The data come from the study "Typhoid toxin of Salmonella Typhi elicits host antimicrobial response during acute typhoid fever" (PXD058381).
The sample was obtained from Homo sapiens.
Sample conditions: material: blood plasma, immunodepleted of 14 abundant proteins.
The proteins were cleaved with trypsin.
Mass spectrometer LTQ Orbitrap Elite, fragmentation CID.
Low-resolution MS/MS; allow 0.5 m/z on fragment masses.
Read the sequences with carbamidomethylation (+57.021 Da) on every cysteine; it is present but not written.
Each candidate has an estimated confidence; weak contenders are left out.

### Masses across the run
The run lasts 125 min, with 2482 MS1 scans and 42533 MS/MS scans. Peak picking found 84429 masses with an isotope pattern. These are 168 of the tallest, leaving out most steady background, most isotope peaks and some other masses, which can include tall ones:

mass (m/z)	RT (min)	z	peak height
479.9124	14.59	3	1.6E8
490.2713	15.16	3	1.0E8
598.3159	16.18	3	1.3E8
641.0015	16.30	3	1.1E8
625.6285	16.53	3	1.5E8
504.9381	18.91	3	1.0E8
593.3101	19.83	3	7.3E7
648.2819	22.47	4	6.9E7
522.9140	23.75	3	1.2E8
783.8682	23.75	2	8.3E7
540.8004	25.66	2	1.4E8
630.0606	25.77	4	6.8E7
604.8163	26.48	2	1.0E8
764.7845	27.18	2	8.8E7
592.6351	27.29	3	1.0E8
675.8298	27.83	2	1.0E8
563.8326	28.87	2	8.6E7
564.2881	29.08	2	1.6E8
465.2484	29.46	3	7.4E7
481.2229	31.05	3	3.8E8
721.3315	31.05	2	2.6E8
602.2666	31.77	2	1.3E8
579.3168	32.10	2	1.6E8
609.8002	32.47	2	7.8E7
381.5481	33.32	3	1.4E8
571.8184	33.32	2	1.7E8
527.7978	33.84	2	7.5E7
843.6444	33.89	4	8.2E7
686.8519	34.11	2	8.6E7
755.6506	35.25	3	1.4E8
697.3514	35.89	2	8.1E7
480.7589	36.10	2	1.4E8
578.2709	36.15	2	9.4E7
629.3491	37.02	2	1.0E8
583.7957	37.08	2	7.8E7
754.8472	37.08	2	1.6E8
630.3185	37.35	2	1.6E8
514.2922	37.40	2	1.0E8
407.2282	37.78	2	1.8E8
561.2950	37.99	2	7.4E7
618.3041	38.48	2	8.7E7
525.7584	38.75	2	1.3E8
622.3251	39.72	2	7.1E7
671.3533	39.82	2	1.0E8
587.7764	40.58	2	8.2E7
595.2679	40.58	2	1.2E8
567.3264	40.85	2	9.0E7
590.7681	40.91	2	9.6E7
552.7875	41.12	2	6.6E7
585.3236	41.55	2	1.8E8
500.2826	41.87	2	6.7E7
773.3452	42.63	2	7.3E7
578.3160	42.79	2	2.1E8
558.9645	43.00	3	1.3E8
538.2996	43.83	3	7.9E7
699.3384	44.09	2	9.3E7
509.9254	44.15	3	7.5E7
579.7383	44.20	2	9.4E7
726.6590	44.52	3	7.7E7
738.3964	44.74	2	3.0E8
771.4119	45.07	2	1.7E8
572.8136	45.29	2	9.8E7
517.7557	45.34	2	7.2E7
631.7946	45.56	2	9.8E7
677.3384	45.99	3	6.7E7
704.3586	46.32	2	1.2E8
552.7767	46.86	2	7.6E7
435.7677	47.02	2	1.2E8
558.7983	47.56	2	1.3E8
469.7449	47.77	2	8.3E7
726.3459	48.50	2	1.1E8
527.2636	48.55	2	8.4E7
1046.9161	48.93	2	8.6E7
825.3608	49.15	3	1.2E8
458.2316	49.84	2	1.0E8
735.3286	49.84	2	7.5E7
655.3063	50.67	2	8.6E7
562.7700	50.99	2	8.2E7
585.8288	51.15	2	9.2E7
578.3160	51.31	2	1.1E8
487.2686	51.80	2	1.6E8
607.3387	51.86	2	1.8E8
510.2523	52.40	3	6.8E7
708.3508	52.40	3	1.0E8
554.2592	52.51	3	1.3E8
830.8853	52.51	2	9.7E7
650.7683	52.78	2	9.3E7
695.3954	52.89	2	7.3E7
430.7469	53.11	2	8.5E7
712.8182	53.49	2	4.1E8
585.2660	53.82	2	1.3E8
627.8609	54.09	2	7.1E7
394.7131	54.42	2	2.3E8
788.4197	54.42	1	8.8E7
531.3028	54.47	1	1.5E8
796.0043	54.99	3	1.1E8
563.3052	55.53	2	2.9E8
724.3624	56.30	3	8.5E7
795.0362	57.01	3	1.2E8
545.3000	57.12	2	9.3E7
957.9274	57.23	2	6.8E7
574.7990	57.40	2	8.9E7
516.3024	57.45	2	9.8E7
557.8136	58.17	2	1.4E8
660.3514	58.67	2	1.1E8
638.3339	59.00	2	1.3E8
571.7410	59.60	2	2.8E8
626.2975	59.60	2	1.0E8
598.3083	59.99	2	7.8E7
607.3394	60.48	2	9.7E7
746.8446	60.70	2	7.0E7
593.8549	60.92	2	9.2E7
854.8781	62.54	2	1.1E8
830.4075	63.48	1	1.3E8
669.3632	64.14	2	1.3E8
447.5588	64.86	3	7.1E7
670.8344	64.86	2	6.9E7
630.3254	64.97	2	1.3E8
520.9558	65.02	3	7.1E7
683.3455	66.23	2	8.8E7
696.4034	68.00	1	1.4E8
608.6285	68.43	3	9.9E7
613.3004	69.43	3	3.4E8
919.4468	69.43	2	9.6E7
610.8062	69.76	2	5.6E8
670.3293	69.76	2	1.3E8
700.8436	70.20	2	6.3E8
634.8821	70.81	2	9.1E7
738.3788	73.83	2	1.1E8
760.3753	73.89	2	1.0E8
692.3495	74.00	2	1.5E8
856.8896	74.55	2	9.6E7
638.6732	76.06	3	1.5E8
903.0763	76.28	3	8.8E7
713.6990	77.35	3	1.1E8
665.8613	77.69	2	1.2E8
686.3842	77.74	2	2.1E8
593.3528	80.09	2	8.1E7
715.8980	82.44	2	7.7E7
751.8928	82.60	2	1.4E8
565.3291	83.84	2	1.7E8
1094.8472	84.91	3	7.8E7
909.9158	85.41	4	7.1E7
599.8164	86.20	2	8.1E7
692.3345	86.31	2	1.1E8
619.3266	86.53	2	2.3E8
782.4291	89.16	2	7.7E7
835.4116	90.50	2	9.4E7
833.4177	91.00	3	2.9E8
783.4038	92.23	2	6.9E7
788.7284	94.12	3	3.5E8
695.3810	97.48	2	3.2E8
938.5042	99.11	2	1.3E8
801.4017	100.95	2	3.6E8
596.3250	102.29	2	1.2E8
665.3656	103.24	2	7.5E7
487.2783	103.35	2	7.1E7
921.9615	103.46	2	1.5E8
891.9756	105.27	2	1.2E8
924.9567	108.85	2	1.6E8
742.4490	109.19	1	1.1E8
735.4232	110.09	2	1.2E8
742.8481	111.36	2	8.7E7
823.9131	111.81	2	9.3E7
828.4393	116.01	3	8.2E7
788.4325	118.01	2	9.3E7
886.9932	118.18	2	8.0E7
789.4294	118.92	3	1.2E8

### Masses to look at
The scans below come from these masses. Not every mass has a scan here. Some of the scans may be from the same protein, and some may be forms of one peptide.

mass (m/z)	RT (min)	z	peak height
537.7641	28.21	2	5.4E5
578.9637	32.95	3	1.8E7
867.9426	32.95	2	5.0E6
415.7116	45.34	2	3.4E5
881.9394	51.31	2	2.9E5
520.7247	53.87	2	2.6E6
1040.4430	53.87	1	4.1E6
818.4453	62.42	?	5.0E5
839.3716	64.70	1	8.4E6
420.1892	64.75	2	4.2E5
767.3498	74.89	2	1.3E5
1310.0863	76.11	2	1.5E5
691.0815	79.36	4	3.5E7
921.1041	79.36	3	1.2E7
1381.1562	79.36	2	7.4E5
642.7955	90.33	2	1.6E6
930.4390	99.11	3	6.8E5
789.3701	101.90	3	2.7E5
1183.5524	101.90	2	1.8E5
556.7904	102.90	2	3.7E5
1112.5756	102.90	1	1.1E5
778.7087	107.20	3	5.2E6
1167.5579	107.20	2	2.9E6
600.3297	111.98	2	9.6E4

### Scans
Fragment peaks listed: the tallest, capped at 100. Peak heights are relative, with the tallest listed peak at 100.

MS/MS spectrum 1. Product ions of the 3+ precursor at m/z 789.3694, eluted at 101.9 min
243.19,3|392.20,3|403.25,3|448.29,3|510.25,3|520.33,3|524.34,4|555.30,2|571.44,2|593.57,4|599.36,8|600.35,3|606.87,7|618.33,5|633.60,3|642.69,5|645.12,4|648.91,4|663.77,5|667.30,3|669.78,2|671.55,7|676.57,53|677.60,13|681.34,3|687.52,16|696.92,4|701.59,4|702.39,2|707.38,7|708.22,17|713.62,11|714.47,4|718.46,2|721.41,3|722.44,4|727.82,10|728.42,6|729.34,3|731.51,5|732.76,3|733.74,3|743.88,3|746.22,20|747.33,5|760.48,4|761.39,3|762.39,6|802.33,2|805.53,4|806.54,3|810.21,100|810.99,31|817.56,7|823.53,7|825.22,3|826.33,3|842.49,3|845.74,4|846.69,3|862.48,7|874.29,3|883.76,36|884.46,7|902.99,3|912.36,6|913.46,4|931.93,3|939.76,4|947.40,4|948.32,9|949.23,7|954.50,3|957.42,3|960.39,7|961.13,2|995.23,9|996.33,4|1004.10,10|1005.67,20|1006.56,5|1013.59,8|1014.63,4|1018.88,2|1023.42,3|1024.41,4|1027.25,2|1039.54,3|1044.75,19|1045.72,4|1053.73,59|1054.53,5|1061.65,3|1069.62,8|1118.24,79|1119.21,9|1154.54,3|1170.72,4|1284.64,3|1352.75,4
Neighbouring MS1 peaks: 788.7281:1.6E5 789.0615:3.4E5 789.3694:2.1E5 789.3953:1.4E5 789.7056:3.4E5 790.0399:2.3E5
Suggested sequence: RLDYQEGPPGVEISCW[Dioxidation]SVEL
Probability correct: 90%
Peaks accounted for: y6 825.22; y7 912.36; y9 1154.54; b5 676.57; b6 805.53; b7 862.48; b13++ 727.82; b17++ 1004.10; b18++ 1053.73; b19++ 1118.24; b17-H2O++ 995.23; b18-H2O++ 1044.75; b5 isotope 677.60; y7 isotope 913.46

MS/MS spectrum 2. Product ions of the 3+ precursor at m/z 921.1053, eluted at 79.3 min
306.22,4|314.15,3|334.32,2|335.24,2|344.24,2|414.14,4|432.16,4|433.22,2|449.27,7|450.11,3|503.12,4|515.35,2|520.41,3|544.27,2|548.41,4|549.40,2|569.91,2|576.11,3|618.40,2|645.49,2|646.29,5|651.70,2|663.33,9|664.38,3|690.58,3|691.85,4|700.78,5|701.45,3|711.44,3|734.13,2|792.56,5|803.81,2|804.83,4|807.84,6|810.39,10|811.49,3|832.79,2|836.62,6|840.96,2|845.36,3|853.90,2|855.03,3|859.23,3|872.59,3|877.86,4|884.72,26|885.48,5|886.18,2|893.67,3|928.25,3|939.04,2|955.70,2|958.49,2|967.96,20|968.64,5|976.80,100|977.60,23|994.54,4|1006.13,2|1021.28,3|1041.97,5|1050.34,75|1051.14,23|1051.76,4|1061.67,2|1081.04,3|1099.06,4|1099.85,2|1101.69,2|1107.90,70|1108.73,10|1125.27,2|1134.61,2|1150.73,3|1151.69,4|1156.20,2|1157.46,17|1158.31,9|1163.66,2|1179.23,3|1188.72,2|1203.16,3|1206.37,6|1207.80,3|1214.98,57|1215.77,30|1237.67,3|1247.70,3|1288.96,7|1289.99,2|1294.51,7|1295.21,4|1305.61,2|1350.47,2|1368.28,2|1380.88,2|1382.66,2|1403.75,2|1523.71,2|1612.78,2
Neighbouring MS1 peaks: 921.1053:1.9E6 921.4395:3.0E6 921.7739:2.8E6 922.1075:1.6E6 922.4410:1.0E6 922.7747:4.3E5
Suggested sequence: WFDVDFPSPGPHGGDKETYNNIIR
Probability correct: 99%
Peaks accounted for: y6 792.56; y7 893.67; y9 1150.73; y12++ 690.58; y16++ 884.72; y17++ 928.25; y18++ 976.80; y19++ 1050.34; y20++ 1107.90; y21++ 1157.46; y22++ 1214.98; b2 334.32; b3 449.27; b4 548.41; b5 663.33; b6 810.39; b8 994.54; b12 1382.66; b12++ 691.85; b22++ 1237.67; y10-H2O 1247.70; a2 306.22; y18-H2O++ or y18-NH3++ 967.96; b3 isotope 450.11; b4 isotope 549.40; b5 isotope 664.38; b6 isotope 811.49

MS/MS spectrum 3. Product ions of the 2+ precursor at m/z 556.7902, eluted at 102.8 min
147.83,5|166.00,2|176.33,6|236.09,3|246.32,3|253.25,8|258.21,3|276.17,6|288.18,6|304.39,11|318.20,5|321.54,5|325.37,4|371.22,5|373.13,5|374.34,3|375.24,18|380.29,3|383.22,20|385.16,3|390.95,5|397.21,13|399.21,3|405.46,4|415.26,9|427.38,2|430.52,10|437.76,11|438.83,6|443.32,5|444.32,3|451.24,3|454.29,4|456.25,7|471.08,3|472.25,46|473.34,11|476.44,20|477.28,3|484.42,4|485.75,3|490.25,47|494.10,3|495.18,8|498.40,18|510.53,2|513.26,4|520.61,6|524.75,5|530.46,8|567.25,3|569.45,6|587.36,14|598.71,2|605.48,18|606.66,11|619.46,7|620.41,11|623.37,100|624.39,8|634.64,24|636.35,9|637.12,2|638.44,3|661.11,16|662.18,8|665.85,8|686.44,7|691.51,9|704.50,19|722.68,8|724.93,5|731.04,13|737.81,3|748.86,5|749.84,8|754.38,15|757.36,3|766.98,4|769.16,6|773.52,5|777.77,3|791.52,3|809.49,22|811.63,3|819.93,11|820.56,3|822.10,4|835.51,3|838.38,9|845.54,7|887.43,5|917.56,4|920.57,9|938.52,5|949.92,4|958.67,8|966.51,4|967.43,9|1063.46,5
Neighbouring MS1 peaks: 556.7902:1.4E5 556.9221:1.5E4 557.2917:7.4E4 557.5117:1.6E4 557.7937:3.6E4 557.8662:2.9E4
Suggested sequence: [Formyl]-FQSVFTVTR
Probability correct: 90%
Peaks accounted for: y3 375.24; y4 476.44; y5 623.37; y7 809.49; b4 490.25; b8 938.52; y2-H2O 258.21; y7-H2O 791.52; b3-H2O 373.13; b4-H2O 472.25; b8-H2O or y8-NH3 920.57; b4-H2O isotope 473.34; y4 isotope 477.28; y5 isotope 624.39

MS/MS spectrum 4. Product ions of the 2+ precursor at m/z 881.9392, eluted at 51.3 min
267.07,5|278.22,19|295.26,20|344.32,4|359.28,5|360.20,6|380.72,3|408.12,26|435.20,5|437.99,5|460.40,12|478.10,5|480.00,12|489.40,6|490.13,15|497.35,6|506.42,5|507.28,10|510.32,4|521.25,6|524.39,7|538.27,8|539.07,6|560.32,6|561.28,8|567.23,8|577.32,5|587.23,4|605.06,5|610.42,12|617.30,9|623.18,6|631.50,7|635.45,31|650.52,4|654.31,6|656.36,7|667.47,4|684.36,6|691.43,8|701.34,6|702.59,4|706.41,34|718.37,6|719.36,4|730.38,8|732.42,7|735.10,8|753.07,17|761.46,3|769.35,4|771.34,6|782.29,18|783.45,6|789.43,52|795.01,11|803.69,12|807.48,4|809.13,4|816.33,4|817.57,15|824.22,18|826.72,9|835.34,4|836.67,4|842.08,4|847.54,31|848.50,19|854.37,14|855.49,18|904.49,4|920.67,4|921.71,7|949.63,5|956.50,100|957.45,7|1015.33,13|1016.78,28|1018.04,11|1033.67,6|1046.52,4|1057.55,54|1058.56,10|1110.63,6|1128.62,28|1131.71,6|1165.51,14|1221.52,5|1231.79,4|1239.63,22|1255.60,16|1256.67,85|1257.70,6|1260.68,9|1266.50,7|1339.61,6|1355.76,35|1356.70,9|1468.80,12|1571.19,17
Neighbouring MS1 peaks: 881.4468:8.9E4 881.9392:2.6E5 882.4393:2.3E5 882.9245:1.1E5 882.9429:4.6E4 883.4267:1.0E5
Suggested sequence: [Formyl]-EHLVQATPENLQEAR
Probability correct: 85%
Could also be: another sequence or form 15%
Peaks accounted for: y6 730.38; y8 956.50; y9 1057.55; y10 1128.62; y11 1256.67; y12 1355.76; y13 1468.80; y13++ 735.10; y14++ 803.69; b2 295.26; b3 408.12; b4 507.28; b5 635.45; b6 706.41; b7 807.48; b8 904.49; b9 1033.67; b11 1260.68; y10-H2O 1110.63; y11-NH3 1239.63; b4-H2O 489.40; b5-H2O 617.30; b7-H2O 789.43; a2 267.07; y8 isotope 957.45; y9 isotope 1058.56; y11 isotope 1257.70; y12 isotope 1356.70

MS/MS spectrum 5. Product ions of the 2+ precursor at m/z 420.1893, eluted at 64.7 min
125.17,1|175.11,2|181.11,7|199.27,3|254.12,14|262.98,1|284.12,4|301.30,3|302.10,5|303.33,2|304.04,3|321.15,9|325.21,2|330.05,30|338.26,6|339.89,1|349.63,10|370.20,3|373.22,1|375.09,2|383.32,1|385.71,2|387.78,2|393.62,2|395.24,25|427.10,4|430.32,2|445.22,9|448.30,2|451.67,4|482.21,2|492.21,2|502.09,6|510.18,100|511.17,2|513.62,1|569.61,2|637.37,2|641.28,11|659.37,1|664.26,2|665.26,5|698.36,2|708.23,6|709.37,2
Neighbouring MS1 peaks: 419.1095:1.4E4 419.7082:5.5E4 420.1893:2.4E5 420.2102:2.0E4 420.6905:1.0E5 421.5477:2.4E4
Suggested sequence: [Formyl]-LGMDGYR
Probability correct: 90%
Peaks accounted for: y1 175.11; y2 338.26; y3 395.24; y4 510.18; y5 641.28; y6++ 349.63; b3 330.05; b4 445.22; b5 502.09; b6 665.26; b2-H2O 181.11; b4-H2O 427.10; a3 302.10; y2-NH3 or y5++ 321.15; y4 isotope 511.17

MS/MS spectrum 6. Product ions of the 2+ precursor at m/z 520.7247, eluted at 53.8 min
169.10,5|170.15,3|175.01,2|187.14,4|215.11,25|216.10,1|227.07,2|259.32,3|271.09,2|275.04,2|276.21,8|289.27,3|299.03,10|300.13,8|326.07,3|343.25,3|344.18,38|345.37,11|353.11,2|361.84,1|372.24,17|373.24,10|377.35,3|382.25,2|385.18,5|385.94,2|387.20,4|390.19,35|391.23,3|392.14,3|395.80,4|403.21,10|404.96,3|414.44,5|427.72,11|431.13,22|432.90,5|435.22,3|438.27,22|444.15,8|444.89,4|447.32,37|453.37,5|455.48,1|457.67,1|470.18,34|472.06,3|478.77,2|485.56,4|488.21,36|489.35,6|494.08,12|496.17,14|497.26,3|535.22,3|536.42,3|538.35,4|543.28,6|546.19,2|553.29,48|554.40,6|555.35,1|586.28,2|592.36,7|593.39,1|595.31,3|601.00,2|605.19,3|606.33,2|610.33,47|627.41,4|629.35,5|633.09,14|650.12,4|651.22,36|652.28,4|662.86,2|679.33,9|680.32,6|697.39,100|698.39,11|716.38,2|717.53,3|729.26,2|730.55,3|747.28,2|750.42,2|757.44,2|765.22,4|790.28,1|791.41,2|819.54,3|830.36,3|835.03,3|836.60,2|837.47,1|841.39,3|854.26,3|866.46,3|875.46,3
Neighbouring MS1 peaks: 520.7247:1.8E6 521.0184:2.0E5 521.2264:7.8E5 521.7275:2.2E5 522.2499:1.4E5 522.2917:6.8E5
Suggested sequence: [Formyl]-WESGYNTR
Probability correct: 90%
Peaks accounted for: y2 276.21; y3 390.19; y4 553.29; y5 610.33; y6 697.39; b1 215.11; b2 344.18; b3 431.13; b4 488.21; b5 651.22; b6 765.22; b7 866.46; y3-H2O 372.24; y5-H2O 592.36; y6-H2O 679.33; b2-H2O 326.07; b4-H2O 470.18; b6-H2O 747.28; a1 187.14; a3 403.21; y3 isotope 391.23; b4 isotope 489.35; y4 isotope 554.40; b5 isotope 652.28; y6 isotope 698.39

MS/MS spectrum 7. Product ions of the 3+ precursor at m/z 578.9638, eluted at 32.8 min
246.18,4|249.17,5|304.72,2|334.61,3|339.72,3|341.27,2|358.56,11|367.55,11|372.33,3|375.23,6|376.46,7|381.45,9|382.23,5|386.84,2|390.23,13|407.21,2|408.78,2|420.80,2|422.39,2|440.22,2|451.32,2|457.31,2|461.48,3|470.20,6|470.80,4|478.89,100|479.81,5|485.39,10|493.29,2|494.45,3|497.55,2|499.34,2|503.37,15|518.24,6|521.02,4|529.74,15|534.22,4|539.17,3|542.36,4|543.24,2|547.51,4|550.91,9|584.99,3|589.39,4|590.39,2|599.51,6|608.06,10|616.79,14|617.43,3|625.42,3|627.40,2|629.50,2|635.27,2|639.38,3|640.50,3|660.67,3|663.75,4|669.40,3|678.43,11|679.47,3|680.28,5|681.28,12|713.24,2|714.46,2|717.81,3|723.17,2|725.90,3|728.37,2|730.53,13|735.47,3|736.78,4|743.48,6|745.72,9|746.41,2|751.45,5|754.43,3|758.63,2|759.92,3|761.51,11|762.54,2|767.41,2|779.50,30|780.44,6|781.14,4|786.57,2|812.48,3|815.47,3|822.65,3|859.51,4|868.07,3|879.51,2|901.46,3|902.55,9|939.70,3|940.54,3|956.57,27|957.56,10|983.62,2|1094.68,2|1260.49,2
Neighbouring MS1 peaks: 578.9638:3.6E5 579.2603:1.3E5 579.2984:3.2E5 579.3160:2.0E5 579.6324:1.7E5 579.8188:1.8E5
Against scan 4, this peptide measures about 27.99 Da lighter. Shared peaks include that scan's y6 and y8. Shifted by that mass: scan 4's b7 to 779.50.
Suggested sequence: EHLVQATPENLQEAR
Probability correct: 99%
Peaks accounted for: y2 246.18; y3 375.23; y4 503.37; y6 730.53; y7 859.51; y8 956.57; y8++ 478.89; y9++ 529.74; b7 779.50; b7++ 390.23; b11++ 616.79; b12++ 681.28; b13++ 745.72; b14++ 781.14; y4-H2O 485.39; b2-H2O 249.17; b5-H2O 589.39; b7-H2O 761.51; b7-H2O++ 381.45; b11-H2O++ 608.06; b6 or y12++ 678.43; b7-H2O isotope 762.54; b7 isotope 780.44; y8 isotope 957.56

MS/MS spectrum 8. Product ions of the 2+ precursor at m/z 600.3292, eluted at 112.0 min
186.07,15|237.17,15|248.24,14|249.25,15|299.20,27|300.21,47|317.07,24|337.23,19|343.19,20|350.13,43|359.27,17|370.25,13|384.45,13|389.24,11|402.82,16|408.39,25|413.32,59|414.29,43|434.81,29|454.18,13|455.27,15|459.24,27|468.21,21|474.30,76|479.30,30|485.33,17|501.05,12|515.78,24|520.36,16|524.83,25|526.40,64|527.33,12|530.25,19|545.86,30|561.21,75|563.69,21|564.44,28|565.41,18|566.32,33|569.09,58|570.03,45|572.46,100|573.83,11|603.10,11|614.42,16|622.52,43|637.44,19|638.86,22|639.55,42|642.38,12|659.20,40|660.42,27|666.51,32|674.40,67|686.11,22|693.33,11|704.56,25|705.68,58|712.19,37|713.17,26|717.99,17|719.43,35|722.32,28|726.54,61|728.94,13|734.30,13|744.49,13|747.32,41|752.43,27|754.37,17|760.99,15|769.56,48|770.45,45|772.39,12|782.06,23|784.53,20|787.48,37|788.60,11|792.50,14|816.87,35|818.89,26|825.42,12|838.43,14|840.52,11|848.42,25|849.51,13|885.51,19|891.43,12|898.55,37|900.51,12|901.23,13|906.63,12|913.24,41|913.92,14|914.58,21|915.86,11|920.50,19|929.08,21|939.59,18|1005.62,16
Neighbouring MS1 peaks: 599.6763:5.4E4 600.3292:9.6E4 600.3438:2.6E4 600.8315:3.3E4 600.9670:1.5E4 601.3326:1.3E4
Suggested sequence: [Formyl]-TGLLLLSDPDK
Probability correct: 85%
Could also be: another sequence or form 15%
Peaks accounted for: y3 359.27; y4 474.30; y5 561.21; y6 674.40; y7 787.48; y8 900.51; b3 300.21; b4 413.32; b5 526.40; b6 639.55; b7 726.54; b5 isotope 527.33; y7 isotope 788.60

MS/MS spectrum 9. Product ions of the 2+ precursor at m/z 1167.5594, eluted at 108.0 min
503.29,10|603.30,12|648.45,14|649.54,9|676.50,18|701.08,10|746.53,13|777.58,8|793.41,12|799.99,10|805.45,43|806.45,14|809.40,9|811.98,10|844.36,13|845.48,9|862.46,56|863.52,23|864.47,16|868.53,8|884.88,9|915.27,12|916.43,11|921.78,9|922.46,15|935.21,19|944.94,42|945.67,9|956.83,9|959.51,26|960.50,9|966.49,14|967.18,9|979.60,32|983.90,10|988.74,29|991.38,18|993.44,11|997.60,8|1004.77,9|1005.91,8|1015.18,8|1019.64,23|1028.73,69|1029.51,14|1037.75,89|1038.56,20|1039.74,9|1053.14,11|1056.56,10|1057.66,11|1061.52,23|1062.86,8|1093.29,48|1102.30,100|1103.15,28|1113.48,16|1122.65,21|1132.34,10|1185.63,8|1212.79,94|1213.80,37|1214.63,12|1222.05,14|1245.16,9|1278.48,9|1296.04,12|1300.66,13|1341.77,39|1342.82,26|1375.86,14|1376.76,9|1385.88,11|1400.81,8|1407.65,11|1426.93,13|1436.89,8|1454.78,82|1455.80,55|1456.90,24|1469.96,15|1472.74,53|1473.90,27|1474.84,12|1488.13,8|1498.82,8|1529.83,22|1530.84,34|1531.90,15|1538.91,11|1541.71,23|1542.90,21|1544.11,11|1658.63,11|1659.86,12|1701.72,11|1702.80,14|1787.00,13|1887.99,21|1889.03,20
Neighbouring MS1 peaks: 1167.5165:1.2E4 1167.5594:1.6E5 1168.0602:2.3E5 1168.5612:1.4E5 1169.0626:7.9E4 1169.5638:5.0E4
Against scan 1, the neutral mass is about 31.98 Da lighter. The peaks in common include that scan's b5, b6 and b7. Moved by the same mass, divided by the ion's charge: that scan's b18++ to 1037.75, b19++ to 1102.30, y6 to 793.41, y9 to 1122.65.
Suggested sequence: RLDYQEGPPGVEISCWSVEL
Probability correct: 99%
Peaks accounted for: y6 793.41; y8 993.44; y9 1122.65; y13 1472.74; y14 1529.83; y16 1787.00; b5 676.50; b6 805.45; b7 862.46; b8 959.51; b9 1056.56; b10 1113.48; b11 1212.79; b12 1341.77; b13 1454.78; b16 1887.99; b18++ 1037.75; b19++ 1102.30; b7-H2O 844.36; a5 648.45; b6 isotope 806.45; b7 isotope 863.52; b8 isotope 960.50; b11 isotope 1213.80; b12 isotope 1342.82; b13 isotope 1455.80; y13 isotope 1473.90; b16 isotope 1889.03

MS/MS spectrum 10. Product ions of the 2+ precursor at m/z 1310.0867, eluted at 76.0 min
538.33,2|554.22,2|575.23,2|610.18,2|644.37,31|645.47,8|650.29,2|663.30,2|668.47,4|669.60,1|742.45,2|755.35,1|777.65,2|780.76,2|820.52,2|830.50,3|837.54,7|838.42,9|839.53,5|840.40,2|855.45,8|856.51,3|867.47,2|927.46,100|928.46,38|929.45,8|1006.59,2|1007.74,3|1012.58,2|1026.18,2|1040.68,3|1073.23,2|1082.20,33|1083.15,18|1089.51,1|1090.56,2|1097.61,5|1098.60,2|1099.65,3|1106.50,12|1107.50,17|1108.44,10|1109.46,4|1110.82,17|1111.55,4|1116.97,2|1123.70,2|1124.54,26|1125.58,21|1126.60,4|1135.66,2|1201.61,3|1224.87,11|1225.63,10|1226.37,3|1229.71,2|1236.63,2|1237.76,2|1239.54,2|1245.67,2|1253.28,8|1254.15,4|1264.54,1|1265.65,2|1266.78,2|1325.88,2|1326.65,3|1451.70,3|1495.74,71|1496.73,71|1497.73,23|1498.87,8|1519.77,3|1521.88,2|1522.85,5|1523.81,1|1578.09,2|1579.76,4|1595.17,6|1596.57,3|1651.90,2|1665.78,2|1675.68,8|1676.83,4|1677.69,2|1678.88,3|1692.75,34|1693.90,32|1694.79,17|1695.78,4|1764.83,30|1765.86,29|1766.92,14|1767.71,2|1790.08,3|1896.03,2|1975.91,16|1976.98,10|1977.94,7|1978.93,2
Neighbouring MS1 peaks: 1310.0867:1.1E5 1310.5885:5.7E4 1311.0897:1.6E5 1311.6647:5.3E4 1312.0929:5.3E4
Suggested sequence: NGPMGPPGM[Dioxidation]PGVP[Oxidation]GPMGIPGEPGEEGR
Probability correct: 80%
Could also be: NGPMGPPGM[Dioxidation]PGVPGPM[Oxidation]GIPGEPGEEGR 10%
Fragments explained for the leading candidate: y6 644.37; y8 830.50; y9 927.46; y10 1040.68; y11 1097.61; y15 1495.74; y22++ 1082.20; y23++ 1110.82; y25++ 1224.87; y26++ 1253.28; b12 1124.54; b17 1579.76; b18 1692.75; b21 1975.91; b12-H2O 1106.50; b12-NH3 1107.50; b18-NH3 1675.68; y6 isotope 645.47; y9 isotope 928.46; y11 isotope 1098.60; b12-NH3 isotope 1108.44; b12 isotope 1125.58; y15 isotope 1496.73; b18-NH3 isotope 1676.83; b18 isotope 1693.90; b21 isotope 1976.98

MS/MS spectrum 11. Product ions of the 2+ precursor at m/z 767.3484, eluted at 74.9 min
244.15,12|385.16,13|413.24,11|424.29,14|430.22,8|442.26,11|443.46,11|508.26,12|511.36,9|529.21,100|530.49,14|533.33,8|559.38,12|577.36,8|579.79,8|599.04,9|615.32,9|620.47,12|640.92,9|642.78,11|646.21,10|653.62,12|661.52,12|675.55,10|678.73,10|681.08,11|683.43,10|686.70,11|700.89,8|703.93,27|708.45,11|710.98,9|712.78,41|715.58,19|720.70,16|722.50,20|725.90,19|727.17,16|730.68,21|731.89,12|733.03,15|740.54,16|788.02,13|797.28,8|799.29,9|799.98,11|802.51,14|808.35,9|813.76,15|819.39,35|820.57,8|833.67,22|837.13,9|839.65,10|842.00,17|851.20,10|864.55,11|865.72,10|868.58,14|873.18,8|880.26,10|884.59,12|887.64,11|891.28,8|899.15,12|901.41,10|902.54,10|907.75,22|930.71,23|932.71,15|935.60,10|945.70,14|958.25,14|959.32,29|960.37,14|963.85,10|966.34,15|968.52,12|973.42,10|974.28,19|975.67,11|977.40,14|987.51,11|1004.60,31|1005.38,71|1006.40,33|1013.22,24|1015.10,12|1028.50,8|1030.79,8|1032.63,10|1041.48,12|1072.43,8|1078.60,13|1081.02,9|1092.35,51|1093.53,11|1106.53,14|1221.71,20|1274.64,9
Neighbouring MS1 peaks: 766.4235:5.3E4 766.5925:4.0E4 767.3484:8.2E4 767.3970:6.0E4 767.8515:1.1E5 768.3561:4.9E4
Suggested sequence: [Formyl]-ITCTEEGWSPTPK
Probability correct: 90%
Peaks accounted for: y2 244.15; y4 442.26; y5 529.21; y8 901.41; b7 819.39; b8 1005.38; b9 1092.35; b3-H2O 385.16; b5-H2O 615.32; b7 isotope 820.57; b8 isotope 1006.40; b9 isotope 1093.53

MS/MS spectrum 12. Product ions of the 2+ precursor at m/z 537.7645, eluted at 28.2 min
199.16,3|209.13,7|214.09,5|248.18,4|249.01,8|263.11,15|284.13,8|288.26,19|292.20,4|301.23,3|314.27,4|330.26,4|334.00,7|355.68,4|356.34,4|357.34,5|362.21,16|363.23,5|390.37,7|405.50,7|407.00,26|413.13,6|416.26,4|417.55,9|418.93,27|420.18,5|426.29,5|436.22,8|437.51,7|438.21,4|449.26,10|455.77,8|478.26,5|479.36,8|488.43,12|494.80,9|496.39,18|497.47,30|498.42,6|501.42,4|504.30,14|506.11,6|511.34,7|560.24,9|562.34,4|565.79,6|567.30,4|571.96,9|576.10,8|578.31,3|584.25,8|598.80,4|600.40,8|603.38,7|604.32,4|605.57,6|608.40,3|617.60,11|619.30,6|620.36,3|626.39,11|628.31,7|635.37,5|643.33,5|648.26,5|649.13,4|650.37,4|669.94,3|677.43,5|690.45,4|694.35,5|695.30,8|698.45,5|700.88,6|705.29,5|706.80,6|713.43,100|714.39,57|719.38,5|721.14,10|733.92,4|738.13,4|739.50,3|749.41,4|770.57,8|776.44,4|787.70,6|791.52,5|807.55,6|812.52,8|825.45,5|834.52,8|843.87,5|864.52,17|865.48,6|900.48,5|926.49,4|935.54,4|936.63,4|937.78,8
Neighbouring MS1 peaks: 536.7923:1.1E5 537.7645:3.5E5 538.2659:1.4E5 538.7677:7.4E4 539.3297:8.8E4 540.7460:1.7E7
Suggested sequence: [Formyl]-YAVSEAAAHK
Probability correct: 85%
Could also be: another sequence or form 15%
Peaks accounted for: y2 284.13; y4 426.29; y5 497.47; y6 626.39; y7 713.43; y8 812.52; y8++ 407.00; b2 263.11; b3 362.21; b4 449.26; b5 578.31; y6-H2O 608.40; b5-H2O 560.24; b3 isotope 363.23; y5 isotope 498.42; y7 isotope 714.39

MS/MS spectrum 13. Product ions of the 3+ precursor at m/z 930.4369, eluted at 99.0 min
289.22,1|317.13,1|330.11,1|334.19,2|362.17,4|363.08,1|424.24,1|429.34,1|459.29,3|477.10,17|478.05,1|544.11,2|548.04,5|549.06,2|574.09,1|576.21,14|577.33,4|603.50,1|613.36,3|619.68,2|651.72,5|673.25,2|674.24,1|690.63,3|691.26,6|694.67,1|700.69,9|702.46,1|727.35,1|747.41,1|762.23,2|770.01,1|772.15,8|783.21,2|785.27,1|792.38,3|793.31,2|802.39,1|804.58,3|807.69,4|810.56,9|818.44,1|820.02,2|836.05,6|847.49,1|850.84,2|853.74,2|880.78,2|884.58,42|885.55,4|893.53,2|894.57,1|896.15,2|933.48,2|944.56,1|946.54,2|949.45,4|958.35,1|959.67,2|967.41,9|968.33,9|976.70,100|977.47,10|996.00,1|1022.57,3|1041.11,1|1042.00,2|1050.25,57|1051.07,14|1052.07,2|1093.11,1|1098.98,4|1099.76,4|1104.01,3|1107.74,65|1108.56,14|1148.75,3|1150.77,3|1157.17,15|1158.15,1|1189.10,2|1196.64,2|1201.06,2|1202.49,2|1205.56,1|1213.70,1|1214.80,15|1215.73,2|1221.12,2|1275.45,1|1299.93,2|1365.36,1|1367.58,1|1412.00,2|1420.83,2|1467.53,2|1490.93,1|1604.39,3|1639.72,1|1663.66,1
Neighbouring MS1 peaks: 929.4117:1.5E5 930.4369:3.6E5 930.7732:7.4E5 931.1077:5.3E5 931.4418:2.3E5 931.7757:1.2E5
Compared with scan 2, the neutral mass is about 27.99 Da heavier. The peaks in common include that scan's y6, y9, y12++, y18++, y19++, y20++, y21++ and y22++. Moved by the same mass: that scan's b2 to 362.17, b3 to 477.10, b4 to 576.21, b5 to 691.26.
Suggested sequence: [Formyl]-WFDVDFPSPGPHGGDKETYNNIIR
Probability correct: 85%
Could also be: another sequence or form 15%
Peaks accounted for: y6 792.38; y9 1150.77; y12++ 690.63; y14++ 807.69; y15++ 836.05; y18++ 976.70; y19++ 1050.25; y19+++ 700.69; y20++ 1107.74; y21++ 1157.17; y22++ 1214.80; b2 362.17; b3 477.10; b4 576.21; b5 691.26; y18-H2O++ 967.41; b5-H2O 673.25; a2 334.19; y16++ or b16++ 884.58; b2 isotope 363.08; b3 isotope 478.05; b4 isotope 577.33

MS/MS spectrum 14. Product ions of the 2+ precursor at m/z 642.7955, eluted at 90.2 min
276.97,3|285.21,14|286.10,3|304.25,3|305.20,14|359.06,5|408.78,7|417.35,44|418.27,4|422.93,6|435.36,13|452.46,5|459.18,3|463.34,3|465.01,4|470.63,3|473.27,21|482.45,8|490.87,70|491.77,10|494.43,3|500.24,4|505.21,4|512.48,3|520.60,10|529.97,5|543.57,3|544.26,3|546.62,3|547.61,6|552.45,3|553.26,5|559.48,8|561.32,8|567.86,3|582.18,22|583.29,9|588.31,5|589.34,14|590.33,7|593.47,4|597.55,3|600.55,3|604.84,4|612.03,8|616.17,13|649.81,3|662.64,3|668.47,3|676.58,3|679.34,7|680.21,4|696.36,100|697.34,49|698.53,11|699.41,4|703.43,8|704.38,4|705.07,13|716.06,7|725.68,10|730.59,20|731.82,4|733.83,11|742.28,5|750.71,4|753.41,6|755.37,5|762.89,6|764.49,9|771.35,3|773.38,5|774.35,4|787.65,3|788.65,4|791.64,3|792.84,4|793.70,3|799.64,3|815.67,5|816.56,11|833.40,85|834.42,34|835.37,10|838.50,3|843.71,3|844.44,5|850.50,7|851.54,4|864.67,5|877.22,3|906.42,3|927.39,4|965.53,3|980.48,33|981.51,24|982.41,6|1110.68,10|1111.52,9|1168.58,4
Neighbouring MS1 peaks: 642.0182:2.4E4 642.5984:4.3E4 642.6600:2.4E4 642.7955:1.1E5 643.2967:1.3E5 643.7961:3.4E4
Suggested sequence: [Formyl]-YIFHNFMER
Probability correct: 85%
Could also be: another sequence or form 15%
Peaks accounted for: y2 304.25; y3 435.36; y4 582.18; y5 696.36; y6 833.40; y6++ 417.35; y7 980.48; y7++ 490.87; b2 305.20; b4 589.34; b5 703.43; b6 850.50; b7 981.51; y5-NH3 679.34; y4 isotope 583.29; b4 isotope 590.33; y5-NH3 isotope 680.21; y5 isotope 697.34; b5 isotope 704.38; y6 isotope 834.42; b6 isotope 851.54; b7 isotope 982.41

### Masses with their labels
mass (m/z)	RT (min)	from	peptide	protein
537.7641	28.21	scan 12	[Formyl]-YAVSEAAAHK	FCN3
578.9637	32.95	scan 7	EHLVQATPENLQEAR	ITIH3
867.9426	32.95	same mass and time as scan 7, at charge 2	EHLVQATPENLQEAR	ITIH3
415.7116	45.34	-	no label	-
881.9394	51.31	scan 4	[Formyl]-EHLVQATPENLQEAR	ITIH3
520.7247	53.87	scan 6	[Formyl]-WESGYNTR	LYZ
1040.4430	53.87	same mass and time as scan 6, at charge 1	[Formyl]-WESGYNTR	LYZ
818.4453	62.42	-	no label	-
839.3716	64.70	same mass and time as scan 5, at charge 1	[Formyl]-LGMDGYR	LYZ
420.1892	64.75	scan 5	[Formyl]-LGMDGYR	LYZ
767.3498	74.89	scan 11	[Formyl]-ITCTEEGWSPTPK	CFHR1 (or a close relative)
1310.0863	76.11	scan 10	NGPMGPPGM[Dioxidation]PGVP[Oxidation]GPMGIPGEPGEEGR (site uncertain)	C1QC
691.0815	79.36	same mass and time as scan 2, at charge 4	WFDVDFPSPGPHGGDKETYNNIIR	MUC5AC
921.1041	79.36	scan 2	WFDVDFPSPGPHGGDKETYNNIIR	MUC5AC
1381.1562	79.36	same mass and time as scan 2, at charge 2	WFDVDFPSPGPHGGDKETYNNIIR	MUC5AC
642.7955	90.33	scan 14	[Formyl]-YIFHNFMER	ITIH4
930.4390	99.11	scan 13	[Formyl]-WFDVDFPSPGPHGGDKETYNNIIR	MUC5AC
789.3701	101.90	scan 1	RLDYQEGPPGVEISCW[Dioxidation]SVEL	ITIH4
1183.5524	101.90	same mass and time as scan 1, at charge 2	RLDYQEGPPGVEISCW[Dioxidation]SVEL	ITIH4
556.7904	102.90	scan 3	[Formyl]-FQSVFTVTR	C1QC
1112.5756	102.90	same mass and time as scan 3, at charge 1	[Formyl]-FQSVFTVTR	C1QC
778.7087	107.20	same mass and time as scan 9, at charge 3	RLDYQEGPPGVEISCWSVEL	ITIH4
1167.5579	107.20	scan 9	RLDYQEGPPGVEISCWSVEL	ITIH4
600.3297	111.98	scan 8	[Formyl]-TGLLLLSDPDK	ITIH4

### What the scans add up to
- Scans 1, 8, 9 and 14: 3 peptides of Inter-alpha-trypsin inhibitor heavy chain H4 (ITIH4, Q14624). These scans cover residues 538-546, 832-842 and 911-930 of its 930 residues.
- Scans 3 and 10: 2 peptides of Complement C1q subcomponent subunit C (C1QC, P02747). These scans cover residues 87-113 and 118-126 of its 245 residues.
- Scans 5 and 6: 2 peptides of Lysozyme C (LYZ, P61626). These scans cover residues 33-39 and 52-59 of its 148 residues.